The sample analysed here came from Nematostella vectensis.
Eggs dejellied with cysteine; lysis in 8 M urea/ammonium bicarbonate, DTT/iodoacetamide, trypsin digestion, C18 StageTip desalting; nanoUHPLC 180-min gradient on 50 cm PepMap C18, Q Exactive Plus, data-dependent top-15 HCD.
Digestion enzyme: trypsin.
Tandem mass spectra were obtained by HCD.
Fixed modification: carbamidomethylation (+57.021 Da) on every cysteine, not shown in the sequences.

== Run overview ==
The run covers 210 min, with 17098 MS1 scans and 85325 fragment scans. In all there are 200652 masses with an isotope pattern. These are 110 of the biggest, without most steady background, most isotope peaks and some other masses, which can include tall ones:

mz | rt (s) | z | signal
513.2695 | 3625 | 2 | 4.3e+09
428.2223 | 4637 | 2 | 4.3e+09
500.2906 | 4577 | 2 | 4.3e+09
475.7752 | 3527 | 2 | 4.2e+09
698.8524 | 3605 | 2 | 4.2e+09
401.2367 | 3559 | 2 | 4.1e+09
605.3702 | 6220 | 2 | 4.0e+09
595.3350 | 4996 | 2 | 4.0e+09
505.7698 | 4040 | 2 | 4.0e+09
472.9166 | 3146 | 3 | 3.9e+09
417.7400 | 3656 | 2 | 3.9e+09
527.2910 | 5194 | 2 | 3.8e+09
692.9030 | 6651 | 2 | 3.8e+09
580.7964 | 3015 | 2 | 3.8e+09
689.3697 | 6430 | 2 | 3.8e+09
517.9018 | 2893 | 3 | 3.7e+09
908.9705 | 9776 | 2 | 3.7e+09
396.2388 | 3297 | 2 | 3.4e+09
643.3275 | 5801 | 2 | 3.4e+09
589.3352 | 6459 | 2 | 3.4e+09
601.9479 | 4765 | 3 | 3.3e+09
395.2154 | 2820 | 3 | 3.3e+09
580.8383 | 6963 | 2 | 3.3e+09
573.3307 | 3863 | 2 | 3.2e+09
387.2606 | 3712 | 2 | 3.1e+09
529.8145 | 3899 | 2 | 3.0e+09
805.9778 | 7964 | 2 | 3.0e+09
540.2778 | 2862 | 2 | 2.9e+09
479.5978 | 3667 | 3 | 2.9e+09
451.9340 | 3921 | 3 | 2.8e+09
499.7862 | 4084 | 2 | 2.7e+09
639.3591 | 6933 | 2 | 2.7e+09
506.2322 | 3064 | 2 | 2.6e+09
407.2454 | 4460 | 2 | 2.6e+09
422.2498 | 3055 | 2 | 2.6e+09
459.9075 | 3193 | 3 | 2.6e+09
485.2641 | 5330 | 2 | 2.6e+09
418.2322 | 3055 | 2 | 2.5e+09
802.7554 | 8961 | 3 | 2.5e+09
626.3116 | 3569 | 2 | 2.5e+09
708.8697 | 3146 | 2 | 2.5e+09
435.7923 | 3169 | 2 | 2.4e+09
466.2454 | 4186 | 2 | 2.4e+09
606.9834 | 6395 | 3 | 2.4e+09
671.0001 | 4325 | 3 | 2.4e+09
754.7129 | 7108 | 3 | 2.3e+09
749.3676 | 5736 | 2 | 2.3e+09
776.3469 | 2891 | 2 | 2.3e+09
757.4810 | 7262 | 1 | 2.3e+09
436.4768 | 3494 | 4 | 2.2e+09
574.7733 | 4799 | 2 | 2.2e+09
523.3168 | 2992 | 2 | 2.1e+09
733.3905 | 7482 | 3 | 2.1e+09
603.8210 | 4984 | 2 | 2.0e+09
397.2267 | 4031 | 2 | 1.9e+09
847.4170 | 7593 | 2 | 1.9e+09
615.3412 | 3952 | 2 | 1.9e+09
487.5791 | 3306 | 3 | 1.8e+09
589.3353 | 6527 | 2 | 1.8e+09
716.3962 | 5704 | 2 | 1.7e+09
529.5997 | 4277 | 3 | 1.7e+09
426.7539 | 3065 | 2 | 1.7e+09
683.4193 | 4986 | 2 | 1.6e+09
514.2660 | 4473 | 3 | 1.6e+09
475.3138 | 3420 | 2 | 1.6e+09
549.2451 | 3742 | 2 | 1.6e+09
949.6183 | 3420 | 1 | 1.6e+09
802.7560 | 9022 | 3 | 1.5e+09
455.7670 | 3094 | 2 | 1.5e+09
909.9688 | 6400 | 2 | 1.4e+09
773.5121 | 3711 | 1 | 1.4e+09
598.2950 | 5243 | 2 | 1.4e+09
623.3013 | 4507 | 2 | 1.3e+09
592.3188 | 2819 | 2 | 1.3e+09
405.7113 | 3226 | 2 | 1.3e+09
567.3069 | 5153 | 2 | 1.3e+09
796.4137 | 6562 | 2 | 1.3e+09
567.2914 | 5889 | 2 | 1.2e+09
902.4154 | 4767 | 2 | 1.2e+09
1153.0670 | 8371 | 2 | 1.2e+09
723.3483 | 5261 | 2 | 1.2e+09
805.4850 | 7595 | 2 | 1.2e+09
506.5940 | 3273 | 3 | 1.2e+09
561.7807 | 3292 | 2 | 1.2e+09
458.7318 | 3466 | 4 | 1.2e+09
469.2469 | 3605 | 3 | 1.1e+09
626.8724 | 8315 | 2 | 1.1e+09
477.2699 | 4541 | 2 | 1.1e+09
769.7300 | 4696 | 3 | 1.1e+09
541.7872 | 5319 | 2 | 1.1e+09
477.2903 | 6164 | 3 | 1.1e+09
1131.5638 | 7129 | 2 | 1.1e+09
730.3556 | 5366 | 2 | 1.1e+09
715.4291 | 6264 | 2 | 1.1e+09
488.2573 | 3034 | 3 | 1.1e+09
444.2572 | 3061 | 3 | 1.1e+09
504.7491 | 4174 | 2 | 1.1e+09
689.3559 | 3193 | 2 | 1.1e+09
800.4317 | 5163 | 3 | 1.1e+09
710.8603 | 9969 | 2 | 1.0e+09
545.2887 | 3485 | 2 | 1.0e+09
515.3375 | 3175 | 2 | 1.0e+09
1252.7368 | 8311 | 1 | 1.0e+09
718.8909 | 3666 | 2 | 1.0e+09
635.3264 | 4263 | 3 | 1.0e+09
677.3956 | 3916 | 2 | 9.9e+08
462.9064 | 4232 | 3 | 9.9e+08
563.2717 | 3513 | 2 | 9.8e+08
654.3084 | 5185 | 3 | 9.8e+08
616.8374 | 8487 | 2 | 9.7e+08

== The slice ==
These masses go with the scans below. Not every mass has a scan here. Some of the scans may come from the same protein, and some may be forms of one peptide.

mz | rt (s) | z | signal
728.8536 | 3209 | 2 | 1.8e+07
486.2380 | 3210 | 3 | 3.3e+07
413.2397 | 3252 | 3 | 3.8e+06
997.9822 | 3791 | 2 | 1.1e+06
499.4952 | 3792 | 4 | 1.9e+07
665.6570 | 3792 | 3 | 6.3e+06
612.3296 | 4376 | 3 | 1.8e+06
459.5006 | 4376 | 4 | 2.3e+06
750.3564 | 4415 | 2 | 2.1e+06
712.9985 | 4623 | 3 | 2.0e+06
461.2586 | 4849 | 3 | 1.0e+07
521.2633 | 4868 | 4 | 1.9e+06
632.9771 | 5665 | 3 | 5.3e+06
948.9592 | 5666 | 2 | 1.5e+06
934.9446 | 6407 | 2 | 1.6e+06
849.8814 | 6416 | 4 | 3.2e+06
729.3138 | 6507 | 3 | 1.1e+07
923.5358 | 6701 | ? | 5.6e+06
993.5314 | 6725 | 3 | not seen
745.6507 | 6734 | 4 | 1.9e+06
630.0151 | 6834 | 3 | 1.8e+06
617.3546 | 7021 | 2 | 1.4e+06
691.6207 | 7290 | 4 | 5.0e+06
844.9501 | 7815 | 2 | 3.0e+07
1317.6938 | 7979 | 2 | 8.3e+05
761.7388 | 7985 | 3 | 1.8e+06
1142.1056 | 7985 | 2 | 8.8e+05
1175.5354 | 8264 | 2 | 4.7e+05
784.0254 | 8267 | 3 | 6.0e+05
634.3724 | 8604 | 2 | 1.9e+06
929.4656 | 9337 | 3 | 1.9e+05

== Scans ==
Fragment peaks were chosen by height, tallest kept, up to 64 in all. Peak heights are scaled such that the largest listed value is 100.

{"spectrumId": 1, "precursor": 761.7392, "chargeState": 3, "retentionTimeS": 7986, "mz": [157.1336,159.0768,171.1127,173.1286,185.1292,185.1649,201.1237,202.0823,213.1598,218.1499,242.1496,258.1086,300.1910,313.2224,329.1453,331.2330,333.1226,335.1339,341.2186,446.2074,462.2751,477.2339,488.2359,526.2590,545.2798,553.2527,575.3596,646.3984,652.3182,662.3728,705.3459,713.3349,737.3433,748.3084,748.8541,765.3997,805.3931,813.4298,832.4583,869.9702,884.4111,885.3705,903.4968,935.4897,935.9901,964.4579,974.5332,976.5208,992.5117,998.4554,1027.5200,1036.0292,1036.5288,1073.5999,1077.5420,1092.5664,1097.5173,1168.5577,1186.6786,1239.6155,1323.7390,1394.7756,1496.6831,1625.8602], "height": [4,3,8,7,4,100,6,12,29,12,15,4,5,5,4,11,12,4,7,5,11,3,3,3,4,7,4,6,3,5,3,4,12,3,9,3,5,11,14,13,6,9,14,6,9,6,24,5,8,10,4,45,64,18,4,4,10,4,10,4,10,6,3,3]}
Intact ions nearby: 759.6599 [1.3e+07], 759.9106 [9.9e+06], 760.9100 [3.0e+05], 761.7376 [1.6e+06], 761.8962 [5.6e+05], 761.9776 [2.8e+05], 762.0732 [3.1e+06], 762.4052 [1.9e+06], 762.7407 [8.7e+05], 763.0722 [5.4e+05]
Best hit: VISNMLCAAHLVAAGEALMLAK (high)
Fragment assignments: int(AL-CO) at 157.1336 | int(VA) at 171.1127 | int(AL) at 185.1292 | a2 at 185.1649 | y2-NH3 at 201.1237 | int(SN) at 202.0823 | b2 at 213.1598 | y2 at 218.1499 | int(VAA) at 242.1496 | int(AGE) at 258.1086 | b3 at 300.1910 | y3-H2O at 313.2224 | int(AAGE) at 329.1453 | y3 at 331.2330 | int(SNM) at 333.1226 | int(ISNM) at 446.2074 | y4 at 462.2751 | b5 at 545.2798 | y5 at 575.3596 | y6 at 646.3984 | y13^2+ at 662.3728 | y16^2+ at 813.4298 | y8 at 832.4583 | y17^2+ at 869.9702 | y9 at 903.4968 | y18^2+ at 935.4897 | y18^2+ 13C at 935.9901 | y10 at 974.5332 | y19^2+ at 992.5117 | y20-NH3^2+ at 1027.5200 | y20^2+ at 1036.0292 | y20^2+ 13C at 1036.5288 | y11 at 1073.5999 | y21^2+ at 1092.5664 | b10 at 1097.5173 | y12 at 1186.6786 | y13 at 1323.7390 | y14 at 1394.7756 | y16 at 1625.8602

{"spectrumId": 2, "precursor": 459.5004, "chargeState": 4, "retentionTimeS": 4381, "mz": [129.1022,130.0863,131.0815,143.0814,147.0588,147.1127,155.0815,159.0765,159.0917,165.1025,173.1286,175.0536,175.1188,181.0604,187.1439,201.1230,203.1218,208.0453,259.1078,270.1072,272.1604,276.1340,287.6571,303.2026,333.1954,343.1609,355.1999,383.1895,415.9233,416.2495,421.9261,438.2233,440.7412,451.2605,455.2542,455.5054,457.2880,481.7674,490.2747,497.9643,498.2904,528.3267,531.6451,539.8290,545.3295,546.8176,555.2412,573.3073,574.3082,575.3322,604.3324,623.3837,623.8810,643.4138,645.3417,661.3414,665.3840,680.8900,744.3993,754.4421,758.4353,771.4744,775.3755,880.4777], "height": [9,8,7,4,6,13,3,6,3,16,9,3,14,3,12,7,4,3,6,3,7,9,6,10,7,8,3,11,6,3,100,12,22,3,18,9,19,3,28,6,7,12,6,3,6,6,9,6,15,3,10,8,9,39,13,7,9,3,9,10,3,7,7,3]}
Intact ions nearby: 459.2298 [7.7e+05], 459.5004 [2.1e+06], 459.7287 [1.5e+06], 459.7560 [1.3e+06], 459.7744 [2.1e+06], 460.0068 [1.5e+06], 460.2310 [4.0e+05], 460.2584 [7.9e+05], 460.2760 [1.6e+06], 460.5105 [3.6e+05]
Best hit: EASILNDIVSQHAPGKR (high)
Fragment assignments: y1 at 175.1188 | b3-H2O at 270.1072 | int(ASI) at 272.1604 | y6^2+ at 333.1954 | int(LND) at 343.1609 | b4-H2O at 383.1895 | y8^2+ at 440.7412 | y4 at 457.2880 | y9^2+ at 490.2747 | y5 at 528.3267 | y10^2+ at 546.8176 | y11^2+ at 604.3324 | y6 at 665.3840 | y8 at 880.4777

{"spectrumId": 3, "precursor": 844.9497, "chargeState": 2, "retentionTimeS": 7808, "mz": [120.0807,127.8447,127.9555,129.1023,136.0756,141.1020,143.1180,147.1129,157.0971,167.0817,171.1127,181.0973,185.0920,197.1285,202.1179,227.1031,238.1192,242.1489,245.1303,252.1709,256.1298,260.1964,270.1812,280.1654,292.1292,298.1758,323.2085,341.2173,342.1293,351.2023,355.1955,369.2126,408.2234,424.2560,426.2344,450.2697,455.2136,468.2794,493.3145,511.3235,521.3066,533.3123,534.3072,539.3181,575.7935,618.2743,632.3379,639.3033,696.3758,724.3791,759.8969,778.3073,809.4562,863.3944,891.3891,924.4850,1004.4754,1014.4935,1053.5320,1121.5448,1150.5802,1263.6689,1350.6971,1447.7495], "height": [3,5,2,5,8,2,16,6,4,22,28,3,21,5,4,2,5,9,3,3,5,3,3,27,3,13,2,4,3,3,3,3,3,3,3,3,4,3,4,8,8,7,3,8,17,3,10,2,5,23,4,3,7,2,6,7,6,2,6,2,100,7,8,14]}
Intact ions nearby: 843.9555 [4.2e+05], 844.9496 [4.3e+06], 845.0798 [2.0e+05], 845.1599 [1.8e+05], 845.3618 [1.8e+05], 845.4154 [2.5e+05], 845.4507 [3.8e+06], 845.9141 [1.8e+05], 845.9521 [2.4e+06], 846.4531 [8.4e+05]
Best hit: GLAPSLPEDLYCLIK (high)
Fragment assignments: y1-H2O at 129.1023 | imm(Y) at 136.0756 | a2 at 143.1180 | y1 at 147.1129 | int(PS-CO) at 157.0971 | int(PS-H2O) at 167.0817 | b2 at 171.1127 | int(PS) at 185.0920 | int(PE) at 227.1031 | int(APS-H2O) at 238.1192 | b3 at 242.1489 | int(APS) at 256.1298 | y2 at 260.1964 | int(PSL-H2O) at 280.1654 | int(PSL) at 298.1758 | int(PED) at 342.1293 | int(LAPS) at 369.2126 | b5-H2O at 408.2234 | b5 at 426.2344 | int(LPED) at 455.2136 | a6 at 511.3235 | b6-H2O at 521.3066 | y4 at 533.3123 | b6 at 539.3181 | y9^2+ at 575.7935 | int(PEDLY) at 618.2743 | y10^2+ at 632.3379 | y5 at 696.3758 | y12^2+ at 724.3791 | y13^2+ at 759.8969 | int(PEDLYC) at 778.3073 | y6 at 809.4562 | y7 at 924.4850 | y8 at 1053.5320 | y9 at 1150.5802 | y10 at 1263.6689 | y11 at 1350.6971 | y12 at 1447.7495

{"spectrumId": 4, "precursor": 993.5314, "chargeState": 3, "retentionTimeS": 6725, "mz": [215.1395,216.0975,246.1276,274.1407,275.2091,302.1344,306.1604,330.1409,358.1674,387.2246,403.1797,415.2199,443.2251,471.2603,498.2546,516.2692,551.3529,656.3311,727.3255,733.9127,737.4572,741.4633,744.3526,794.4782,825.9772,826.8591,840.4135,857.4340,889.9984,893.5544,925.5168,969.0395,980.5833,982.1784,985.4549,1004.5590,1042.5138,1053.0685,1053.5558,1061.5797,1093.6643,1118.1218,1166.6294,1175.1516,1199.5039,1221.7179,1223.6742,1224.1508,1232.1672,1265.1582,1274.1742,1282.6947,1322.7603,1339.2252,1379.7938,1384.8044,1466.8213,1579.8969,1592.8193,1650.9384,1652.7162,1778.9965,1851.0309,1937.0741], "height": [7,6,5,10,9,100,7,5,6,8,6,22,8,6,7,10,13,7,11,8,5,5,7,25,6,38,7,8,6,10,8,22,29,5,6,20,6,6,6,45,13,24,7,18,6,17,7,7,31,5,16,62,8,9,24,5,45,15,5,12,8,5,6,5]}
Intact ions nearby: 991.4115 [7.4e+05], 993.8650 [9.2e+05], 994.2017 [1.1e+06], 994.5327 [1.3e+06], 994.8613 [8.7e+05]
Best hit: SDVITNNLNASAQAISGTGALSVGSVYLKK (high)
Fragment assignments: int(IT) at 215.1395 | int(TN) at 216.0975 | a3 at 274.1407 | y2 at 275.2091 | b3 at 302.1344 | int(TNN) at 330.1409 | a4 at 387.2246 | b4 at 415.2199 | int(ITNN) at 443.2251 | b5-H2O at 498.2546 | b5 at 516.2692 | y4 at 551.3529 | b7-NH3 at 727.3255 | y15^2+ at 733.9127 | y6 at 737.4572 | b7 at 744.3526 | y7 at 794.4782 | y17^2+ at 825.9772 | b8-NH3 at 840.4135 | b8 at 857.4340 | y18^2+ at 889.9984 | y8 at 893.5544 | y19^2+ at 925.5168 | y20^2+ at 969.0395 | y9 at 980.5833 | y21^2+ at 1004.5590 | b10 at 1042.5138 | y22-NH3^2+ at 1053.0685 | y22^2+ at 1061.5797 | y10 at 1093.6643 | y23^2+ at 1118.1218 | y24-NH3^2+ at 1166.6294 | y24^2+ at 1175.1516 | y12 at 1221.7179 | y25-NH3^2+ at 1223.6742 | y25^2+ at 1232.1672 | y26-NH3^2+ at 1274.1742 | y26^2+ at 1282.6947 | y13 at 1322.7603 | y27^2+ at 1339.2252 | y14 at 1379.7938 | y15 at 1466.8213 | y16 at 1579.8969 | y17 at 1650.9384 | y18 at 1778.9965 | y20 at 1937.0741

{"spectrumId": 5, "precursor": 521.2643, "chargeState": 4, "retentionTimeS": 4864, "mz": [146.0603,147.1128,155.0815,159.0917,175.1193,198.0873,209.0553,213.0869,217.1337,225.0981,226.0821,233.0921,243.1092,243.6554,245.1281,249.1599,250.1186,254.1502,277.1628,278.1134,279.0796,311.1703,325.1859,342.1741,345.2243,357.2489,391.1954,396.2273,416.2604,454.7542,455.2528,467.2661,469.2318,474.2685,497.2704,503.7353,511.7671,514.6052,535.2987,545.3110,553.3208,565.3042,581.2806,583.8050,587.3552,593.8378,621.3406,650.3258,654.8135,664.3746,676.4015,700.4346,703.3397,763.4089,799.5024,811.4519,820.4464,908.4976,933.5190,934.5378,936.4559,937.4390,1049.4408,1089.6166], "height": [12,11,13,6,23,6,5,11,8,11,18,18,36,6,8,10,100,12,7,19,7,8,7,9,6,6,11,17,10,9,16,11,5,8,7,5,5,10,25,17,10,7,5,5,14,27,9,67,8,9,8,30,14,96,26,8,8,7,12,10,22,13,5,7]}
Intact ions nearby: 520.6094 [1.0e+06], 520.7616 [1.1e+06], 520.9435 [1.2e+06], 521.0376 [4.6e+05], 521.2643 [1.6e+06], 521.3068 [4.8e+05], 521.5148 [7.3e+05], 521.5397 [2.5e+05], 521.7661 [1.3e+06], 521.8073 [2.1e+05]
Best hit: GKNTLYPFAFHCTGMPIK (fairly high)
Fragment assignments: y1 at 147.1128 | y3 at 357.2489 | y12^3+ at 469.2318 | b5-NH3 at 497.2704 | y5 at 545.3110 | y10^2+ at 581.2806 | y11^2+ at 654.8135 | y12^2+ at 703.3397

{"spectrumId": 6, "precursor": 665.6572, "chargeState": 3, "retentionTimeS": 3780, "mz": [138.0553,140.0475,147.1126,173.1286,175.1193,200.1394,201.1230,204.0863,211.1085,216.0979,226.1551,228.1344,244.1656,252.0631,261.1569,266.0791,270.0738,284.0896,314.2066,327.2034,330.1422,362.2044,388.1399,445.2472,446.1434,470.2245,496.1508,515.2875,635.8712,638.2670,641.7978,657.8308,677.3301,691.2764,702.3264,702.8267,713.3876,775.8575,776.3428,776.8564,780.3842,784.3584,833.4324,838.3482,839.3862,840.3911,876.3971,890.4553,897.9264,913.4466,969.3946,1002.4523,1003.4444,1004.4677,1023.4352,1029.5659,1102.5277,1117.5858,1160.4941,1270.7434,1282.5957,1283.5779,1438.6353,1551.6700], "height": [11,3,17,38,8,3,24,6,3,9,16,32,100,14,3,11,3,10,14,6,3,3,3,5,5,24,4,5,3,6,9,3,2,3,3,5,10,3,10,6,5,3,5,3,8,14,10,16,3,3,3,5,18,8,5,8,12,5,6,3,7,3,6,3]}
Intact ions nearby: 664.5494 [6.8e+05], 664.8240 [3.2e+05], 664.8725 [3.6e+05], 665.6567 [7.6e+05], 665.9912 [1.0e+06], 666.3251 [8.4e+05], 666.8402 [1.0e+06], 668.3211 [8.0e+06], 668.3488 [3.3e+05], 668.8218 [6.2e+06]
Best hit: SIIMFHACAHNPTGVDPK (fairly high)
Fragment assignments: y1 at 147.1126 | a2 at 173.1286 | b2 at 201.1230 | y2-H2O at 226.1551 | y2 at 244.1656 | b3 at 314.2066 | b4 at 445.2472 | int(PTGVD) at 470.2245 | y5 at 515.2875 | b11^2+ at 641.7978 | y13^2+ at 702.3264 | y13^2+ 13C at 702.8267 | y7 at 713.3876 | y14^2+ at 775.8575 | b16^2+ at 876.3971 | y16^2+ at 897.9264 | b11 at 1282.5957

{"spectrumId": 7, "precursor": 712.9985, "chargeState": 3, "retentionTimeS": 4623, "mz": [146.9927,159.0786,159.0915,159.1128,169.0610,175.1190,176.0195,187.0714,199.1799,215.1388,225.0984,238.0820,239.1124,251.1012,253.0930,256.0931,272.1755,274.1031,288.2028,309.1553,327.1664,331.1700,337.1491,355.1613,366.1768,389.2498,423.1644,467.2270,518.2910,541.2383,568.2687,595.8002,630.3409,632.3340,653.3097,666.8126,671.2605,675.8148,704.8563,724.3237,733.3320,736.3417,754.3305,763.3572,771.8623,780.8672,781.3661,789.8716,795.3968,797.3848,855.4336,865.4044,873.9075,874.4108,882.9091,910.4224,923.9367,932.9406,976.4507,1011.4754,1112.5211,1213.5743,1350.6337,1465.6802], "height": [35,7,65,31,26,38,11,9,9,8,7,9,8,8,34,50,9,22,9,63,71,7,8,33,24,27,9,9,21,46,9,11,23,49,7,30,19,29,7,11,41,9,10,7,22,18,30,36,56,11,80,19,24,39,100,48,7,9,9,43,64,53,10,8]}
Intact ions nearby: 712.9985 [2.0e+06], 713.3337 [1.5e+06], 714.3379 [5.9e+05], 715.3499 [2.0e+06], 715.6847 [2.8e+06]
Best hit: EGSVWIDHTTTDYNETIR (high)
Fragment assignments: a2 at 159.0786 | imm(W) at 159.0915 | b2-H2O at 169.0610 | y1 at 175.1190 | b2 at 187.0714 | int(TI) at 215.1388 | int(DH-CO) at 225.0984 | int(HT) at 239.1124 | int(DH) at 253.0930 | b3-H2O at 256.0931 | b3 at 274.1031 | y2 at 288.2028 | b4-H2O at 355.1613 | int(IDH) at 366.1768 | y3 at 389.2498 | int(IDHT) at 467.2270 | y4 at 518.2910 | b5-H2O at 541.2383 | y5 at 632.3340 | y11-H2O^2+ at 666.8126 | y11^2+ at 675.8148 | y12-H2O^2+ at 724.3237 | y12^2+ at 733.3320 | y13-H2O^2+ at 780.8672 | y13-NH3^2+ at 781.3661 | y13^2+ at 789.8716 | y6 at 795.3968 | y14-H2O^2+ at 873.9075 | y14-NH3^2+ at 874.4108 | y14^2+ at 882.9091 | y7 at 910.4224 | y15-NH3^2+ at 923.9367 | y8 at 1011.4754 | y9 at 1112.5211 | y10 at 1213.5743 | y11 at 1350.6337

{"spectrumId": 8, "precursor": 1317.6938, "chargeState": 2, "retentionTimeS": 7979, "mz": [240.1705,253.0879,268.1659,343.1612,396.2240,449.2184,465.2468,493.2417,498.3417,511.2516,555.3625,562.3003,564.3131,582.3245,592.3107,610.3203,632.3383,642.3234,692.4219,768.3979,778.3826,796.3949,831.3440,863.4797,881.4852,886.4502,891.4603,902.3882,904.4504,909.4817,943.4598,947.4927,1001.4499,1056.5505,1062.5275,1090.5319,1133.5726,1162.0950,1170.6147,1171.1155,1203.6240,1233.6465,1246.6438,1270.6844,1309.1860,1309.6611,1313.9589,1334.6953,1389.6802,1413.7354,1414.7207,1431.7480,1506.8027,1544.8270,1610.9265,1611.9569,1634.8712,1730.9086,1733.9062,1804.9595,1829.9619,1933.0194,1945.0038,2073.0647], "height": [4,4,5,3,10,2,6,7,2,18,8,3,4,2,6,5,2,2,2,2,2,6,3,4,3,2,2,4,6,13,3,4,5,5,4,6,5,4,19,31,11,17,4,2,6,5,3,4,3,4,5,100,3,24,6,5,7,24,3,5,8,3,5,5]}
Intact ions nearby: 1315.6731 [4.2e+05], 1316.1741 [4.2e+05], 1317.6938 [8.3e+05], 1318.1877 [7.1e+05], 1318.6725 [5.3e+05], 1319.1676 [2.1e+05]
Best hit: FFPGIQDVWLPTPSWGNHGPILR (fairly high)
Fragment assignments: int(PGI) at 268.1659 | int(QDV) at 343.1612 | int(PGIQ) at 396.2240 | b4 at 449.2184 | y4 at 498.3417 | int(PGIQD) at 511.2516 | y5 at 555.3625 | b5 at 562.3003 | int(PGIQDV) at 610.3203 | y6 at 692.4219 | y8 at 863.4797 | b8-H2O at 886.4502 | b8 at 904.4504 | b9 at 1090.5319 | y21-NH3^2+ at 1162.0950 | y21^2+ at 1170.6147 | y21^2+ 13C at 1171.1155 | b10 at 1203.6240 | y11 at 1233.6465 | parent-NH3^2+ at 1309.1860 | y12 at 1334.6953 | y13-H2O at 1413.7354 | y13-NH3 at 1414.7207 | y13 at 1431.7480 | y14 at 1544.8270 | y15 at 1730.9086 | y16 at 1829.9619 | y17 at 1945.0038 | y18 at 2073.0647
Probable second peptide in the scan: YICEHQAVQFLLADMAIGVETAR/2 at m/z 1318.16, with y6 at 632.3383 | b6 at 831.3440 | y9 at 947.4927 | b8 at 1001.4499 | y10 at 1062.5275 | y12 at 1246.6438 | y14 at 1506.8027 | y17 at 1804.9595 | y18 at 1933.0194

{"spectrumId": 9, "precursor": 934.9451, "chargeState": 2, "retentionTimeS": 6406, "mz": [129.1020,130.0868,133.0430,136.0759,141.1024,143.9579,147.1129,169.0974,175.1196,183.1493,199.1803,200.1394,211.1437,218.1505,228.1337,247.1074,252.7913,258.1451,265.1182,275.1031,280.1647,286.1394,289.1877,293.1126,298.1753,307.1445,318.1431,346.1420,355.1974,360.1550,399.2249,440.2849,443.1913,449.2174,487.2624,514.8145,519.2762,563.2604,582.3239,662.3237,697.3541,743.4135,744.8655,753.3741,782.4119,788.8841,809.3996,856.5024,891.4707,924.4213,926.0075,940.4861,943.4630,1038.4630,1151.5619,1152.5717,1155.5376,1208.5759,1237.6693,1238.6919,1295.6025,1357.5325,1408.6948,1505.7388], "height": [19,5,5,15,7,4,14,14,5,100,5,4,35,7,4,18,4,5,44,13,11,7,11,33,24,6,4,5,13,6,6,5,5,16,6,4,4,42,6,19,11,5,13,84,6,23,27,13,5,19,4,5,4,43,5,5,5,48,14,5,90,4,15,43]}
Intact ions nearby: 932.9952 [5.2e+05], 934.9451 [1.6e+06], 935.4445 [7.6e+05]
Best hit: EYAPISGLNDFVNCAAK (high)
Fragment assignments: y1-H2O at 129.1020 | y1-NH3 at 130.0868 | imm(C(cam)) at 133.0430 | imm(Y) at 136.0759 | int(AP-CO) at 141.1024 | y1 at 147.1129 | int(AP) at 169.0974 | int(PI-CO) at 183.1493 | y2-H2O at 200.1394 | int(PI) at 211.1437 | y2 at 218.1505 | int(LN) at 228.1337 | int(ISG) at 258.1451 | a2 at 265.1182 | b2-H2O at 275.1031 | int(PIS-H2O) at 280.1647 | y3 at 289.1877 | b2 at 293.1126 | int(PIS) at 298.1753 | b3-H2O at 346.1420 | int(PISG) at 355.1974 | b4-H2O at 443.1913 | y4 at 449.2174 | y5 at 563.2604 | int(PISGLN) at 582.3239 | y6 at 662.3237 | y14-NH3^2+ at 744.8655 | y14^2+ at 753.3741 | y15^2+ at 788.8841 | y7 at 809.3996 | y8 at 924.4213 | y9 at 1038.4630 | y10 at 1151.5619 | y10 13C at 1152.5717 | y11 at 1208.5759 | y12 at 1295.6025 | y13 at 1408.6948 | y14 at 1505.7388

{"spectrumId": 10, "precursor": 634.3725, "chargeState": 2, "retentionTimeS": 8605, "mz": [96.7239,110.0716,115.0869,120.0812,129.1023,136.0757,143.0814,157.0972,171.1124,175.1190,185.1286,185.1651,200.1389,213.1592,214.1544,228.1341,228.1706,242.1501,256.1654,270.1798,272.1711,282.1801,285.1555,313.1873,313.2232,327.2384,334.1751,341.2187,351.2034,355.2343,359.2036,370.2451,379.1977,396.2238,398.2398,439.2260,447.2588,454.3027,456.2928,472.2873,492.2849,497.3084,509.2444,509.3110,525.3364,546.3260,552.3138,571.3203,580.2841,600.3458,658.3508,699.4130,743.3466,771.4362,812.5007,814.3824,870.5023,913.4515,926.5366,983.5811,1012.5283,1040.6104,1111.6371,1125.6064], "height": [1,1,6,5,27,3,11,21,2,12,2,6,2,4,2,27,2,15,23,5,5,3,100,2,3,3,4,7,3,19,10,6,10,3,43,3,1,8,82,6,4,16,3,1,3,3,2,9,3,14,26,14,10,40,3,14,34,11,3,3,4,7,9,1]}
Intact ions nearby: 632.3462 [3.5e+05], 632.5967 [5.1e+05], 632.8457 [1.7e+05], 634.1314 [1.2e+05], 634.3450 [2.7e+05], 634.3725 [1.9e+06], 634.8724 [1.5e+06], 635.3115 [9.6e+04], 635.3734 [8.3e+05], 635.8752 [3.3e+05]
Best hit: [Carbamyl]-IAGLVLSDPALR (fairly high)
Fragment assignments: a1 at 129.1023 | b1 at 157.0972 | int(GL) at 171.1124 | y1 at 175.1190 | int(AL) at 185.1286 | int(LV-CO) at 185.1651 | a2 at 200.1389 | int(LV) at 213.1592 | b2 at 228.1341 | int(AGL) at 242.1501 | int(GLV) at 270.1798 | int(PAL) at 282.1801 | b3 at 285.1555 | int(AGLV) at 341.2187 | a4 at 370.2451 | b4 at 398.2398 | y4 at 456.2928 | b5 at 497.3084 | y5 at 571.3203 | y6 at 658.3508 | y7 at 771.4362 | y8 at 870.5023 | y9 at 983.5811 | y10 at 1040.6104 | y11 at 1111.6371

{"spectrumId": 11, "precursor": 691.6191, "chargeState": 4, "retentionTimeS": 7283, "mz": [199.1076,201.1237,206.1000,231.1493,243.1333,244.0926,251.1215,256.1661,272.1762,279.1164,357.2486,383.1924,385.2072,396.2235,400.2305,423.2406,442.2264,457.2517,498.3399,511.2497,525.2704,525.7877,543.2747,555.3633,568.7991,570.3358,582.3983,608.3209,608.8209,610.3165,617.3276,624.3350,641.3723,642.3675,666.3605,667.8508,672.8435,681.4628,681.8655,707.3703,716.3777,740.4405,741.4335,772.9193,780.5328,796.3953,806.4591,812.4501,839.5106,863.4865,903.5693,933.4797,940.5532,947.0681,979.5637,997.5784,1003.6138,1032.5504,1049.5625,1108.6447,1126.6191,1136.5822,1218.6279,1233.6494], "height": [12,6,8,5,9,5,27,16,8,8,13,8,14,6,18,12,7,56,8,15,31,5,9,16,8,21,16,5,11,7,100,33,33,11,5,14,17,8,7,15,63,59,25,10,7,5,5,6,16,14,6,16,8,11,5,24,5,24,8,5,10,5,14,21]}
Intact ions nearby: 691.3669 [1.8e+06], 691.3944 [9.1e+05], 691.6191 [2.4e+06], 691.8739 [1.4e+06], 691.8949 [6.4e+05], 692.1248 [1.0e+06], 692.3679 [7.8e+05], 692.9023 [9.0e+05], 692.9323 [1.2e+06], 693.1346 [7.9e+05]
Best hit: KFFPGIQDVWLPTPSWGNHGPILR picked at isotope +1 (high)
Fragment assignments: int(PTPS) at 383.1924 | int(PGIQ) at 396.2235 | b3 at 423.2406 | y4 at 498.3399 | int(PGIQD) at 511.2497 | y5 at 555.3633 | y10^2+ at 568.7991 | y11-H2O^2+ at 608.3209 | y11-H2O^2+ 13C at 608.8209 | int(PGIQDV) at 610.3165 | y11^2+ at 617.3276 | b11^2+ at 666.3605 | y12^2+ at 667.8508 | y13-H2O^2+ at 707.3703 | y13^2+ at 716.3777 | y14^2+ at 772.9193 | y7 at 806.4591 | y8 at 863.4865 | b8 at 933.4797 | b9 at 1032.5504 | y9 at 1049.5625 | b10 at 1218.6279 | y11 at 1233.6494

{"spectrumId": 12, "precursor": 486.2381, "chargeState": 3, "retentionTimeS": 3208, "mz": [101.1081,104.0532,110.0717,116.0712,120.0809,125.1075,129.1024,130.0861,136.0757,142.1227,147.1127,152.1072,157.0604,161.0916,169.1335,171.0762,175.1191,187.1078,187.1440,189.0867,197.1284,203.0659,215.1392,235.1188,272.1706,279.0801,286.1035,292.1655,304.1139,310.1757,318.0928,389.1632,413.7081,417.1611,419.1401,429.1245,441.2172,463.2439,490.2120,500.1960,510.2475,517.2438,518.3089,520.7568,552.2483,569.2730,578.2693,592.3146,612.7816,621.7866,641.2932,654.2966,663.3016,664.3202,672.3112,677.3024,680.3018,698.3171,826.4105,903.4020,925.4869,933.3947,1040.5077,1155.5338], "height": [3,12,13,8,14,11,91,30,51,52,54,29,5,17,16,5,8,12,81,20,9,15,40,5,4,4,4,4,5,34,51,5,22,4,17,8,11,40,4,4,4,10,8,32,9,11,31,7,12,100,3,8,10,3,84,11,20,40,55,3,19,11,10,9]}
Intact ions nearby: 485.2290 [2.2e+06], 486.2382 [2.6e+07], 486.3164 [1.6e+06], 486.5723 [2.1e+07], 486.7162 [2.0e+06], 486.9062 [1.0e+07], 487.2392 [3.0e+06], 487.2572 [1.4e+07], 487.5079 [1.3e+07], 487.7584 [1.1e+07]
Best hit: LTSDDVKEQMYK (high)
Fragment assignments: imm(K) at 101.1081 | imm(M) at 104.0532 | y1-H2O at 129.1024 | y1-NH3 at 130.0861 | imm(Y) at 136.0757 | y1 at 147.1127 | int(TS-CO) at 161.0916 | int(TS-H2O) at 171.0762 | a2 at 187.1440 | int(TS) at 189.0867 | b2-H2O at 197.1284 | int(SD) at 203.0659 | b2 at 215.1392 | int(TSD-H2O) at 286.1035 | y2-H2O at 292.1655 | int(TSD) at 304.1139 | y2 at 310.1757 | int(SDD) at 318.0928 | y6^2+ at 413.7081 | int(SDDV) at 417.1611 | int(TSDD) at 419.1401 | y3 at 441.2172 | y7^2+ at 463.2439 | int(KEQM) at 517.2438 | y8^2+ at 520.7568 | y4-NH3 at 552.2483 | y4 at 569.2730 | y9^2+ at 578.2693 | y10-H2O^2+ at 612.7816 | y10^2+ at 621.7866 | y11-H2O^2+ at 663.3016 | y11^2+ at 672.3112 | y5-H2O at 680.3018 | y5 at 698.3171 | y6 at 826.4105 | y7 at 925.4869 | y8 at 1040.5077 | y9 at 1155.5338

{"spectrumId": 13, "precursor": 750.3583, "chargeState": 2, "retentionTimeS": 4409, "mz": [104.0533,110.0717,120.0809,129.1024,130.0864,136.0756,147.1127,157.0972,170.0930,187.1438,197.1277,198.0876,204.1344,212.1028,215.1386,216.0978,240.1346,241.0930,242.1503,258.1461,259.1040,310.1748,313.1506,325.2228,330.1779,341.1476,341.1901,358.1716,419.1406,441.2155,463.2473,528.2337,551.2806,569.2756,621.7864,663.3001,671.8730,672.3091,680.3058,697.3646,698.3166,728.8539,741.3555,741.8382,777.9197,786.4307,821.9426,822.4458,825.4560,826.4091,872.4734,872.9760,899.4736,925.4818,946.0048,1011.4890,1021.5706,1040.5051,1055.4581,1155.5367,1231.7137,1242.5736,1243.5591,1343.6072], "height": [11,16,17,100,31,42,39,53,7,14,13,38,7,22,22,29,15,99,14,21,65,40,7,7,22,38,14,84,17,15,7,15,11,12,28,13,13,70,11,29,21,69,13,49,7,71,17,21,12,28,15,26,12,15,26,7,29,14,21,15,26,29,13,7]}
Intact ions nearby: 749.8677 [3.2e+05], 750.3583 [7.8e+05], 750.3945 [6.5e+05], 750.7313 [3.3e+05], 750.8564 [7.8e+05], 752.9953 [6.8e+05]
Compared with scan 12, the neutral mass is about 43.01 Da heavier. Shared peaks include scan 12's y5, y6, y7, y7^2+, y8, y9, y10^2+ and y11^2+. Shifted by that mass: that scan's b2 to 258.1461.
Best hit: [Carbamyl]-LTSDDVKEQMYK (fairly high)
Fragment assignments: imm(M) at 104.0533 | a1 at 129.1024 | y1-NH3 at 130.0864 | imm(Y) at 136.0756 | y1 at 147.1127 | b1 at 157.0972 | b2-H2O at 240.1346 | b2 at 258.1461 | y2 at 310.1748 | int(TSDD) at 419.1406 | y3 at 441.2155 | y7^2+ at 463.2473 | y4 at 569.2756 | y10^2+ at 621.7864 | y11-H2O^2+ at 663.3001 | y11^2+ at 672.3091 | y5-H2O at 680.3058 | y5 at 698.3166 | parent-H2O^2+ at 741.3555 | parent-NH3^2+ at 741.8382 | y6 at 826.4091 | y7 at 925.4818 | y8 at 1040.5051 | y9 at 1155.5367 | y10 at 1242.5736 | y11 at 1343.6072

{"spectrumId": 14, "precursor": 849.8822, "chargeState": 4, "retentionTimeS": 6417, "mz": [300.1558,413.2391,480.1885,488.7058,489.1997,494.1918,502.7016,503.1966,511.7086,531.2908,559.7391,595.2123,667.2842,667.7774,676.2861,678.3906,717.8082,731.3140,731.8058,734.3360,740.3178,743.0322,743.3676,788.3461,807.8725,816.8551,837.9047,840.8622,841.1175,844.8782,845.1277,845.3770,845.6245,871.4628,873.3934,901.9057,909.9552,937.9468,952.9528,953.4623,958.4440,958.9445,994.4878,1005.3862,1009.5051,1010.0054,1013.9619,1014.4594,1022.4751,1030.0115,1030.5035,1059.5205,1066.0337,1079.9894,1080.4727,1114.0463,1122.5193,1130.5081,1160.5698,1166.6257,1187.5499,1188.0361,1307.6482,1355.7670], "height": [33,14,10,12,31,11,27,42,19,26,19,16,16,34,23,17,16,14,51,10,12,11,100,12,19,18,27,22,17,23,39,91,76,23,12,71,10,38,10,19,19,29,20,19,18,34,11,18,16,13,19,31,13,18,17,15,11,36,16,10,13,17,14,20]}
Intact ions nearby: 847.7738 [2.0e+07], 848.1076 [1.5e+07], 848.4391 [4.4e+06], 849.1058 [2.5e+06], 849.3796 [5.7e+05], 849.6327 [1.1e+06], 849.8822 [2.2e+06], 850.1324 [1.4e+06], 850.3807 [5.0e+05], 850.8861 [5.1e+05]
Best hit: QGSSHDWSHITDQIGMFCFTGMKPDQVER picked at isotope +2 (high)
Fragment assignments: b5-NH3 at 480.1885 | b9-H2O^2+ at 502.7016 | b9-NH3^2+ at 503.1966 | b9^2+ at 511.7086 | y4 at 531.2908 | b10-NH3^2+ at 559.7391 | b6-NH3 at 595.2123 | b12-H2O^2+ at 667.2842 | b12-NH3^2+ at 667.7774 | b12^2+ at 676.2861 | b13-H2O^2+ at 731.3140 | b13-NH3^2+ at 731.8058 | y12^2+ at 734.3360 | b13^2+ at 740.3178 | y6 at 743.3676 | b14-NH3^2+ at 788.3461 | y13^2+ at 807.8725 | b15-NH3^2+ at 816.8551 | parent-H2O^4+ at 844.8782 | parent-NH3^4+ at 845.1277 | parent-NH3^4+ 13C at 845.3770 | parent-NH3^4+ 13C2 at 845.6245 | y7 at 871.4628 | y14^2+ at 873.3934 | y15^2+ at 901.9057 | y16^2+ at 958.4440 | y16^2+ 13C at 958.9445 | b9-NH3 at 1005.3862 | y17-NH3^2+ at 1013.9619 | y17-NH3^2+ 13C at 1014.4594 | y17^2+ at 1022.4751 | y9 at 1059.5205 | y18^2+ at 1079.9894 | y19^2+ at 1130.5081 | y10 at 1160.5698 | y11 at 1307.6482

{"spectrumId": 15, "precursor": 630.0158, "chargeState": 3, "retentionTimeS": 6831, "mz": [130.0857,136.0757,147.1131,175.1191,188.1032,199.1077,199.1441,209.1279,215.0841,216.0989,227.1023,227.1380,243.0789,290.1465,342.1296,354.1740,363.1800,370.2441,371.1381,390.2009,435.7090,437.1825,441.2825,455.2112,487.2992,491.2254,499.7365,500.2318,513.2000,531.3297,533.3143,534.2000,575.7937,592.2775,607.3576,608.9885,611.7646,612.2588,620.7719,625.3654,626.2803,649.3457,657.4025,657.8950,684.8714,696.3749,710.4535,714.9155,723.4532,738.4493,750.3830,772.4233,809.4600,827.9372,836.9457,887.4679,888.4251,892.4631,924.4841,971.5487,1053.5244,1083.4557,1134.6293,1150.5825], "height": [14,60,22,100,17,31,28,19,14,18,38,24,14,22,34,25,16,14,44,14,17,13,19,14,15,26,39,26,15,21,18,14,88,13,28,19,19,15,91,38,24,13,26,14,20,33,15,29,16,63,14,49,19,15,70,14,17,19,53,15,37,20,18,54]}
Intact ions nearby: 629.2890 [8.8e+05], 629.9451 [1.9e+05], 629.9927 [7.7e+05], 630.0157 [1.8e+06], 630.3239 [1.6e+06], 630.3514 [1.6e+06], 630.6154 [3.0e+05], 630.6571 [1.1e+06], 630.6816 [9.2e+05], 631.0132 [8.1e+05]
Relative to scan 3, this peptide measures about 199.14 Da heavier. Recurring here: scan 3's y1, y4, y5, y6, y7, y8, y9 and y9^2+. Shifted by that mass: scan 3's b2 to 370.2441 (b4 here), b3 to 441.2825 (b5 here), b5 to 625.3654 (b7 here), b6 to 738.4493 (b8 here).
Best hit: AKGLAPSLPEDLYCLIK (high)
Fragment assignments: y1-NH3 at 130.0857 | imm(Y) at 136.0757 | y1 at 147.1131 | int(PED) at 342.1296 | b4 at 370.2441 | int(LYC) at 437.1825 | b5 at 441.2825 | int(LPED) at 455.2112 | y4 at 533.3143 | y9^2+ at 575.7937 | b7-H2O at 607.3576 | b7 at 625.3654 | y5 at 696.3749 | a8 at 710.4535 | b8 at 738.4493 | y6 at 809.4600 | y7 at 924.4841 | y8 at 1053.5244 | y9 at 1150.5825

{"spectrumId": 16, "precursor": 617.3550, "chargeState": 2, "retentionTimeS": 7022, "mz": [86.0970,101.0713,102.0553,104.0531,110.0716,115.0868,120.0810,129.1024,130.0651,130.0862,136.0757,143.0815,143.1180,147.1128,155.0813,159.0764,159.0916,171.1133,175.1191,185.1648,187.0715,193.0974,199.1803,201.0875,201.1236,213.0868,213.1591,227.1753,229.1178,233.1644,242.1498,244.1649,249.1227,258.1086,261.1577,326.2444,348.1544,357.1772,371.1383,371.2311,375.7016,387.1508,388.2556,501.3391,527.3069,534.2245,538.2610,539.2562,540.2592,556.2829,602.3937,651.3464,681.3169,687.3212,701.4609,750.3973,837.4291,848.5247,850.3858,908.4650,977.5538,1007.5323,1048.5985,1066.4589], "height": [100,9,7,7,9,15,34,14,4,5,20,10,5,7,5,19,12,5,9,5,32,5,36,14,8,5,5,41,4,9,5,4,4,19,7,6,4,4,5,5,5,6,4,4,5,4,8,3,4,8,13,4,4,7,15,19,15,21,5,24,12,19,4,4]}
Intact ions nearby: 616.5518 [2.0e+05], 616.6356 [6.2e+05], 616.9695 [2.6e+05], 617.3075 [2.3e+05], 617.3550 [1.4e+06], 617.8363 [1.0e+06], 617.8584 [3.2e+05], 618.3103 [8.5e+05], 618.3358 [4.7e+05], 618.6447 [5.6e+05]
Best hit: LLVASPLSMFR (high)
Fragment assignments: imm(L/I) at 86.0970 | imm(M) at 104.0531 | imm(F) at 120.0810 | int(VA-CO) at 143.1180 | int(AS) at 159.0764 | int(VA) at 171.1133 | y1 at 175.1191 | int(LV-CO) at 185.1648 | a2 at 199.1803 | int(LS) at 201.1236 | int(LV) at 213.1591 | b2 at 227.1753 | b3 at 326.2444 | int(LVAS) at 371.2311 | y6^2+ at 375.7016 | y4 at 540.2592 | y6 at 750.3973 | y7 at 837.4291 | y8 at 908.4650 | y9 at 1007.5323
Probable second peptide in the scan: DAAEFVTIQLK/2 at m/z 617.84, with y1 at 147.1128 | b2 at 187.0715 | b3 at 258.1086 | b4 at 387.1508 | y3 at 388.2556 | y4 at 501.3391 | y7 at 848.5247 | y9 at 1048.5985

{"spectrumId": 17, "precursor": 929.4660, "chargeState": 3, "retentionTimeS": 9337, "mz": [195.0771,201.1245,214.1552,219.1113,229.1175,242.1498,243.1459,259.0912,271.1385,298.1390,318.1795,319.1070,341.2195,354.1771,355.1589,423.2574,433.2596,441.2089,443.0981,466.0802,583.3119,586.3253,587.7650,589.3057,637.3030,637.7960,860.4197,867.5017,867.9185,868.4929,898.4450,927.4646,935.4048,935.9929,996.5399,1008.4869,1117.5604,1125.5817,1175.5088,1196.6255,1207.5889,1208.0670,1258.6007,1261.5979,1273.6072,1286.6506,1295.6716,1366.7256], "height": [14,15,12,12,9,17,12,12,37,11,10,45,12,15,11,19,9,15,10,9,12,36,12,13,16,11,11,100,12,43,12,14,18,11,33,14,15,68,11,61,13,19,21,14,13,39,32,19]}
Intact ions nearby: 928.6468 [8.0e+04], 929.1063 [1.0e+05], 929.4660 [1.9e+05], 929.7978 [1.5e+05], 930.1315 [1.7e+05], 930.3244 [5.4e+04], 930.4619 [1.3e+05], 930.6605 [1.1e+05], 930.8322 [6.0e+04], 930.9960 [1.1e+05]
Best hit: SACWSPDGSILVFAVAEEPALYYLK (fairly high)
Fragment assignments: int(SI) at 201.1245 | int(FA) at 219.1113 | int(AVA) at 242.1498 | int(EE) at 259.0912 | int(EPA) at 298.1390 | int(VFA) at 318.1795 | b3 at 319.1070 | y3 at 423.2574 | int(PDGSIL) at 583.3119 | y4 at 586.3253 | y7 at 867.5017 | y8 at 996.5399 | y9 at 1125.5817 | y10 at 1196.6255 | b12 at 1273.6072 | y11 at 1295.6716 | y12 at 1366.7256

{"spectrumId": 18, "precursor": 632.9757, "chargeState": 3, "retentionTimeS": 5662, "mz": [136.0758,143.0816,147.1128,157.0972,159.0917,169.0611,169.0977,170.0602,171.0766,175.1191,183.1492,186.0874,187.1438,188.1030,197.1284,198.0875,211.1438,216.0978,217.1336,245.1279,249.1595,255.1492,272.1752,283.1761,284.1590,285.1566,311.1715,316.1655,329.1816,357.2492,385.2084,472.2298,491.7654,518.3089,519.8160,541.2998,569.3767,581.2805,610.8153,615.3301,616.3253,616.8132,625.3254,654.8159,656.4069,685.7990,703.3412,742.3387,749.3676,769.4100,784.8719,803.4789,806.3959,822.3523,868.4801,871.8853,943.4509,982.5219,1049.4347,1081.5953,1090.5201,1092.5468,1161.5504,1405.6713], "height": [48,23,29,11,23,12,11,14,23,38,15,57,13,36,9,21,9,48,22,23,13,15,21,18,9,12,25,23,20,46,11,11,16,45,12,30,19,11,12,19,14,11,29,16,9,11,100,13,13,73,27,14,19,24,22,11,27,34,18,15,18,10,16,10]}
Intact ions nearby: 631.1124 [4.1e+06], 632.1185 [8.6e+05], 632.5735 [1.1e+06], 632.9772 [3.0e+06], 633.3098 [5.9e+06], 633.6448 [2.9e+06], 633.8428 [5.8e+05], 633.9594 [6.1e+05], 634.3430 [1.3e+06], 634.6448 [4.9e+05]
Against scan 5, the neutral mass is about 185.12 Da lighter. Shared peaks include scan 5's y1, y3, y10^2+, y11^2+ and y12^2+.
Best hit: NTLYPFAFHCTGMPIK (high)
Fragment assignments: imm(Y) at 136.0758 | y1 at 147.1128 | a2 at 188.1030 | b2-H2O at 198.0875 | b2 at 216.0978 | b3-H2O at 311.1715 | int(PFA) at 316.1655 | b3 at 329.1816 | y3 at 357.2492 | y8^2+ at 472.2298 | y10^2+ at 581.2805 | y11^2+ at 654.8159 | y12^2+ at 703.3412 | y13^2+ at 784.8719 | y7 at 806.3959 | y8 at 943.4509 | y9 at 1090.5201 | y10 at 1161.5504 | y12 at 1405.6713

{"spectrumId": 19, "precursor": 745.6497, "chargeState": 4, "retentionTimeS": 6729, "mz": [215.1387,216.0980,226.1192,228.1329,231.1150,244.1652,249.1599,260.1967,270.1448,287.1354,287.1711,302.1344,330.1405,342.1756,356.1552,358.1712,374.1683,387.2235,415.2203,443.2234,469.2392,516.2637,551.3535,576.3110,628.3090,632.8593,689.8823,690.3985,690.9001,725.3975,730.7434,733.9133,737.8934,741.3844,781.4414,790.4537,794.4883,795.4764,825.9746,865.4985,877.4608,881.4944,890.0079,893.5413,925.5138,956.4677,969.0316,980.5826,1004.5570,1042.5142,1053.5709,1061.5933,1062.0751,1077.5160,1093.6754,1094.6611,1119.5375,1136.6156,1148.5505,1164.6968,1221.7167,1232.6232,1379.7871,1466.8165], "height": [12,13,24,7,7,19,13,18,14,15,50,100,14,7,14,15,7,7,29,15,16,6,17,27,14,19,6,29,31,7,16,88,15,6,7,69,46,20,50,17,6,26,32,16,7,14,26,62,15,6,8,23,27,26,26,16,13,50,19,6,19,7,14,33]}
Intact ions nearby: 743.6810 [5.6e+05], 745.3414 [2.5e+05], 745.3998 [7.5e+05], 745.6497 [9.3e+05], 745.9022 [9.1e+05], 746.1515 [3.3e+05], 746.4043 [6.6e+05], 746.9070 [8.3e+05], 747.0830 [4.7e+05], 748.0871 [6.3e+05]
Best hit: SDVITNNLNASAQAISGTGALSVGSVYLKK picked at isotope +1 (fairly high)
Fragment assignments: int(IT) at 215.1387 | int(TN) at 216.0980 | int(NL) at 228.1329 | int(SAQ) at 287.1354 | b3 at 302.1344 | int(TNN) at 330.1405 | int(NNL) at 342.1756 | int(ASAQ) at 358.1712 | a4 at 387.2235 | b4 at 415.2203 | int(ITNN) at 443.2234 | b5 at 516.2637 | y4 at 551.3535 | y14^2+ at 690.3985 | y14^2+ 13C at 690.9001 | y15-NH3^2+ at 725.3975 | y15^2+ at 733.9133 | y16-H2O^2+ at 781.4414 | y16^2+ at 790.4537 | y17^2+ at 825.9746 | y18-NH3^2+ at 881.4944 | y18^2+ at 890.0079 | y8 at 893.5413 | y19^2+ at 925.5138 | y20^2+ at 969.0316 | y9 at 980.5826 | y21^2+ at 1004.5570 | b10 at 1042.5142 | y11 at 1164.6968 | y12 at 1221.7167 | y14 at 1379.7871 | y15 at 1466.8165

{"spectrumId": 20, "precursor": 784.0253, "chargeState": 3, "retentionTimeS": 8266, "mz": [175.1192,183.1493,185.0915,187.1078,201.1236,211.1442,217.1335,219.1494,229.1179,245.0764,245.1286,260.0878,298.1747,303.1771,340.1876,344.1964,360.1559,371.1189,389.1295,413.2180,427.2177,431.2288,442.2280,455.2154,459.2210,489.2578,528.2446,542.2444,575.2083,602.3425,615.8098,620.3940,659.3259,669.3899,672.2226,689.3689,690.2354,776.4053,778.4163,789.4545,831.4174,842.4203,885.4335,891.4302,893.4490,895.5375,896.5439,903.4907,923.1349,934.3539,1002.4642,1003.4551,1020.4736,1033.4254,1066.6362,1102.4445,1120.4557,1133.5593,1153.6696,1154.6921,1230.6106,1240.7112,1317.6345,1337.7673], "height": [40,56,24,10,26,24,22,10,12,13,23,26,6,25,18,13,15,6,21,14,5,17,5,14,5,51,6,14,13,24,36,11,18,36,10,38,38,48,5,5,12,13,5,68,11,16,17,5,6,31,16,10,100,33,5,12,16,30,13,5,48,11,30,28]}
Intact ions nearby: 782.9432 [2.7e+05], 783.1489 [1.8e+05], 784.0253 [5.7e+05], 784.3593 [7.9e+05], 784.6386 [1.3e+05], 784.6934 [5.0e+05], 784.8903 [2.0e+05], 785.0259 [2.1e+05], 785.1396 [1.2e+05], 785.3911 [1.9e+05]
Best hit: SGDEWDPFVSPIEDSSLWQR (high)
Fragment assignments: y1 at 175.1192 | int(PI-CO) at 183.1493 | int(SP) at 185.0915 | int(VS) at 187.1078 | int(SL) at 201.1236 | int(PI) at 211.1442 | int(DE) at 245.0764 | y3^2+ at 245.1286 | b3 at 260.0878 | int(SPI) at 298.1747 | y2 at 303.1771 | int(PIE) at 340.1876 | int(PFV) at 344.1964 | int(DPF) at 360.1559 | b4-H2O at 371.1189 | b4 at 389.1295 | int(SPIE) at 427.2177 | int(PFVS) at 431.2288 | int(PIED) at 455.2154 | int(DPFV) at 459.2210 | y3 at 489.2578 | int(PIEDS) at 542.2444 | b5 at 575.2083 | y4 at 602.3425 | y10^2+ at 615.8098 | y11^2+ at 659.3259 | b6-H2O at 672.2226 | y5 at 689.3689 | b6 at 690.2354 | y6 at 776.4053 | y7 at 891.4302 | b8 at 934.3539 | y8-H2O at 1002.4642 | y8-NH3 at 1003.4551 | y8 at 1020.4736 | b9 at 1033.4254 | b10-H2O at 1102.4445 | b10 at 1120.4557 | y9 at 1133.5593 | y10 at 1230.6106 | y11 at 1317.6345

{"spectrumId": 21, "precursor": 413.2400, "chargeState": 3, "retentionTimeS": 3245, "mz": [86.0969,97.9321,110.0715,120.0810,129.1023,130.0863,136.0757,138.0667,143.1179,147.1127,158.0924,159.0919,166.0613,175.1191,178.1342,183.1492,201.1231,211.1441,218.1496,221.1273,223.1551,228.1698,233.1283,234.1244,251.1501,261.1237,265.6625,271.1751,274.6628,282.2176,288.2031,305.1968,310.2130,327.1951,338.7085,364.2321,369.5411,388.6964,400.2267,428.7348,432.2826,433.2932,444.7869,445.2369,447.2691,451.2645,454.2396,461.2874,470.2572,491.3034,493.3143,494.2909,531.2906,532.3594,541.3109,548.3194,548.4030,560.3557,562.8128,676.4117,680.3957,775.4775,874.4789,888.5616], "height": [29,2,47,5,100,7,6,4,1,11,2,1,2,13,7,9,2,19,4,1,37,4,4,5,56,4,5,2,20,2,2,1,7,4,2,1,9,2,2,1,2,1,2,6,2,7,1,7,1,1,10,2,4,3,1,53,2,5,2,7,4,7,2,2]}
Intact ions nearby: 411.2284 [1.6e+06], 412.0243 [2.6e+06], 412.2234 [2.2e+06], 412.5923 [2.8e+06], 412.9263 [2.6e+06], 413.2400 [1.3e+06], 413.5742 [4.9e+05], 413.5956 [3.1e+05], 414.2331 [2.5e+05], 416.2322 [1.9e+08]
Best hit: LHLGHTFTLAK (high)
Fragment assignments: imm(L/I) at 86.0969 | imm(H) at 110.0715 | imm(F) at 120.0810 | y1-H2O at 129.1023 | y1-NH3 at 130.0863 | y1 at 147.1127 | y2-NH3 at 201.1231 | y2 at 218.1496 | a2 at 223.1551 | b2 at 251.1501 | b3 at 364.2321 | y7-H2O^2+ at 400.2267 | y8-H2O^2+ at 428.7348 | y4 at 432.2826 | b8-H2O^2+ at 445.2369 | b8^2+ at 454.2396 | y9^2+ at 494.2909 | y10^2+ at 562.8128 | y6 at 680.3957 | y8 at 874.4789
Probable second peptide in the scan: HLPLVKPYLR/3 at m/z 412.59, with y1 at 175.1191 | y2 at 288.2031 | y3 at 451.2645 | b4 at 461.2874 | y4 at 548.3194 | b5 at 560.3557 | y5 at 676.4117 | y6 at 775.4775 | y7 at 888.5616

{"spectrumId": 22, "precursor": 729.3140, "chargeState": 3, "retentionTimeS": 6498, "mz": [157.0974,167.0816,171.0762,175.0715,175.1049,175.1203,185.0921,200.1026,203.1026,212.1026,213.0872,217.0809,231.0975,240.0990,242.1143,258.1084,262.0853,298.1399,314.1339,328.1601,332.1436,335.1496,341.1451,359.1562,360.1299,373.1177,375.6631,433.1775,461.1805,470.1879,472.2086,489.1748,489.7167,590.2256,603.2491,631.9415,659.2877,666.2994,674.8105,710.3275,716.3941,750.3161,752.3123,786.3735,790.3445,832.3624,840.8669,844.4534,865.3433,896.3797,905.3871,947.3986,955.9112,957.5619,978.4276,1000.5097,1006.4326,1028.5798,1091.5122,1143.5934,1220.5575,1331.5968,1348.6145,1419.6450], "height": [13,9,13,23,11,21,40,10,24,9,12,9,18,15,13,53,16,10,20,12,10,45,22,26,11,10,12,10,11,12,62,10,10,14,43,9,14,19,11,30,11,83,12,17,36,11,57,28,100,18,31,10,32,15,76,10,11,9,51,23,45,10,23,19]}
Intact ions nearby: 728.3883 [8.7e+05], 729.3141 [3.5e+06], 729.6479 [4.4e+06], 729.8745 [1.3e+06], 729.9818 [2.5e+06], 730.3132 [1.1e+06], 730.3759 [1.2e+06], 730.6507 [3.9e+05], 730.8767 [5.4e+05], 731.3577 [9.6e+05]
Best hit: SSTTETCAQELLDFMHCR (high)
Fragment assignments: b2 at 175.0715 | y1 at 175.1203 | int(TT-H2O) at 185.0921 | int(AQ) at 200.1026 | int(TT) at 203.1026 | int(TE-H2O) at 213.0872 | int(TE) at 231.0975 | b3-H2O at 258.1084 | int(TC) at 262.0853 | int(TTE-H2O) at 314.1339 | int(TTE) at 332.1436 | y2 at 335.1496 | b4-H2O at 359.1562 | y5^2+ at 375.6631 | y6^2+ at 433.1775 | int(TCAQ) at 461.1805 | y3 at 472.2086 | int(CAQE) at 489.1748 | y7^2+ at 489.7167 | y4 at 603.2491 | y10-NH3^2+ at 666.2994 | y10^2+ at 674.8105 | y11^2+ at 710.3275 | y5 at 750.3161 | y12^2+ at 790.3445 | y13-NH3^2+ at 832.3624 | y13^2+ at 840.8669 | y6 at 865.3433 | y14-H2O^2+ at 896.3797 | y14^2+ at 905.3871 | y15-NH3^2+ at 947.3986 | y15^2+ at 955.9112 | y7 at 978.4276 | y8 at 1091.5122 | y9 at 1220.5575 | y10-NH3 at 1331.5968 | y10 at 1348.6145 | y11 at 1419.6450
Probable second peptide in the scan: DTVDAIQDELLAR/2 at m/z 729.87, with b2 at 217.0809 | y6 at 716.3941 | y7 at 844.4534 | y9 at 1028.5798 | y10 at 1143.5934

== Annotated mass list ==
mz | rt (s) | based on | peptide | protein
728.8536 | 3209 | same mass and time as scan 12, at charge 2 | LTSDDVKEQMYK | Small ribosomal subunit protein uS15 (A7SQP1)
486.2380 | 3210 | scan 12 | LTSDDVKEQMYK | Small ribosomal subunit protein uS15 (A7SQP1)
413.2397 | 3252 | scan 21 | LHLGHTFTLAK | leucine--tRNA ligase (A7S765)
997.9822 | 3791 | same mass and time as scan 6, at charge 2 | SIIMFHACAHNPTGVDPK | Aspartate aminotransferase (A7RMR5)
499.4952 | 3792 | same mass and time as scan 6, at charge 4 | SIIMFHACAHNPTGVDPK | Aspartate aminotransferase (A7RMR5)
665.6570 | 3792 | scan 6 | SIIMFHACAHNPTGVDPK | Aspartate aminotransferase (A7RMR5)
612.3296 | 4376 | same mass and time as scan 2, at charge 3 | EASILNDIVSQHAPGKR | Heparanase (A7SUG9)
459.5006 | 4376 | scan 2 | EASILNDIVSQHAPGKR | Heparanase (A7SUG9)
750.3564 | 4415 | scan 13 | [Carbamyl]-LTSDDVKEQMYK | Small ribosomal subunit protein uS15 (A7SQP1)
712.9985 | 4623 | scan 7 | EGSVWIDHTTTDYNETIR | 3-hydroxyisobutyrate dehydrogenase (A7RG59)
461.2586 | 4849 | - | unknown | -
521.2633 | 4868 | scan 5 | GKNTLYPFAFHCTGMPIK | leucine--tRNA ligase (A7S765)
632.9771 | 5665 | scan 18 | NTLYPFAFHCTGMPIK | leucine--tRNA ligase (A7S765)
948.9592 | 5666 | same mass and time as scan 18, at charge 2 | NTLYPFAFHCTGMPIK | leucine--tRNA ligase (A7S765)
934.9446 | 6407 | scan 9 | EYAPISGLNDFVNCAAK | Aspartate aminotransferase (A7RMR5)
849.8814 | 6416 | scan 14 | QGSSHDWSHITDQIGMFCFTGMKPDQVER picked at isotope +2 | Aspartate aminotransferase (A7RMR5)
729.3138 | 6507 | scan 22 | SSTTETCAQELLDFMHCR | Ubiquinol-cytochrome C reductase hinge domain-containing protein (A7S8G0)
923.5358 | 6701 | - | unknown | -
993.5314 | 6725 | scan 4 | SDVITNNLNASAQAISGTGALSVGSVYLKK | Aspartate aminotransferase (A7RMR5)
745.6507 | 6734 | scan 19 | SDVITNNLNASAQAISGTGALSVGSVYLKK picked at isotope +1 | Aspartate aminotransferase (A7RMR5)
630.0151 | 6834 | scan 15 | AKGLAPSLPEDLYCLIK | Small ribosomal subunit protein uS15 (A7SQP1)
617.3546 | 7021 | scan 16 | LLVASPLSMFR | Aladin seven-bladed propeller domain-containing protein (A7RYA9)
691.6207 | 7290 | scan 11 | KFFPGIQDVWLPTPSWGNHGPILR picked at isotope +1 | Aspartate aminotransferase (A7RMR5)
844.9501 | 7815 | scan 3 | GLAPSLPEDLYCLIK | Small ribosomal subunit protein uS15 (A7SQP1)
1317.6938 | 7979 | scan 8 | FFPGIQDVWLPTPSWGNHGPILR | Aspartate aminotransferase (A7RMR5)
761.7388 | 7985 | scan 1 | VISNMLCAAHLVAAGEALMLAK | 3-hydroxyisobutyrate dehydrogenase (A7RG59)
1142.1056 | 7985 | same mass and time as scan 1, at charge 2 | VISNMLCAAHLVAAGEALMLAK | 3-hydroxyisobutyrate dehydrogenase (A7RG59)
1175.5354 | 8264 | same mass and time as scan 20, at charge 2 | SGDEWDPFVSPIEDSSLWQR | Aladin seven-bladed propeller domain-containing protein (A7RYA9)
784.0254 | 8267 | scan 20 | SGDEWDPFVSPIEDSSLWQR | Aladin seven-bladed propeller domain-containing protein (A7RYA9)
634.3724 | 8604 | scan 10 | [Carbamyl]-IAGLVLSDPALR | Aspartate aminotransferase (A7RMR5)
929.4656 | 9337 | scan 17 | SACWSPDGSILVFAVAEEPALYYLK | Aladin seven-bladed propeller domain-containing protein (A7RYA9)

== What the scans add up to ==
- Scans 1 and 7: 2 peptides of 3-hydroxyisobutyrate dehydrogenase (NEMVEDRAFT_v1g238019, A7RG59). These scans cover residues 111-128 and 191-212 of its 341 residues.
- Scans 3, 12, 13 and 15: 3 peptides of Small ribosomal subunit protein uS15 (NEMVEDRAFT_v1g235818, A7SQP1). These scans cover residues 28-39 and 77-93 of its 151 residues.
- Scans 4, 6, 8, 9, 10, 11, 14 and 19: 7 peptides of Aspartate aminotransferase (NEMVEDRAFT_v1g86861, A7RMR5). These scans cover residues 70-86, 93-145, 180-197, 301-312 and 340-368 of its 405 residues.
- Scans 5, 18 and 21: 3 peptides of leucine--tRNA ligase (NEMVEDRAFT_v1g107088, A7S765). These scans cover residues 58-68 and 78-95 of its 123 residues.
- Scans 16, 17 and 20: 3 peptides of Aladin seven-bladed propeller domain-containing protein (NEMVEDRAFT_v1g183365, A7RYA9). These scans cover residues 65-84, 306-316 and 337-361 of its 447 residues.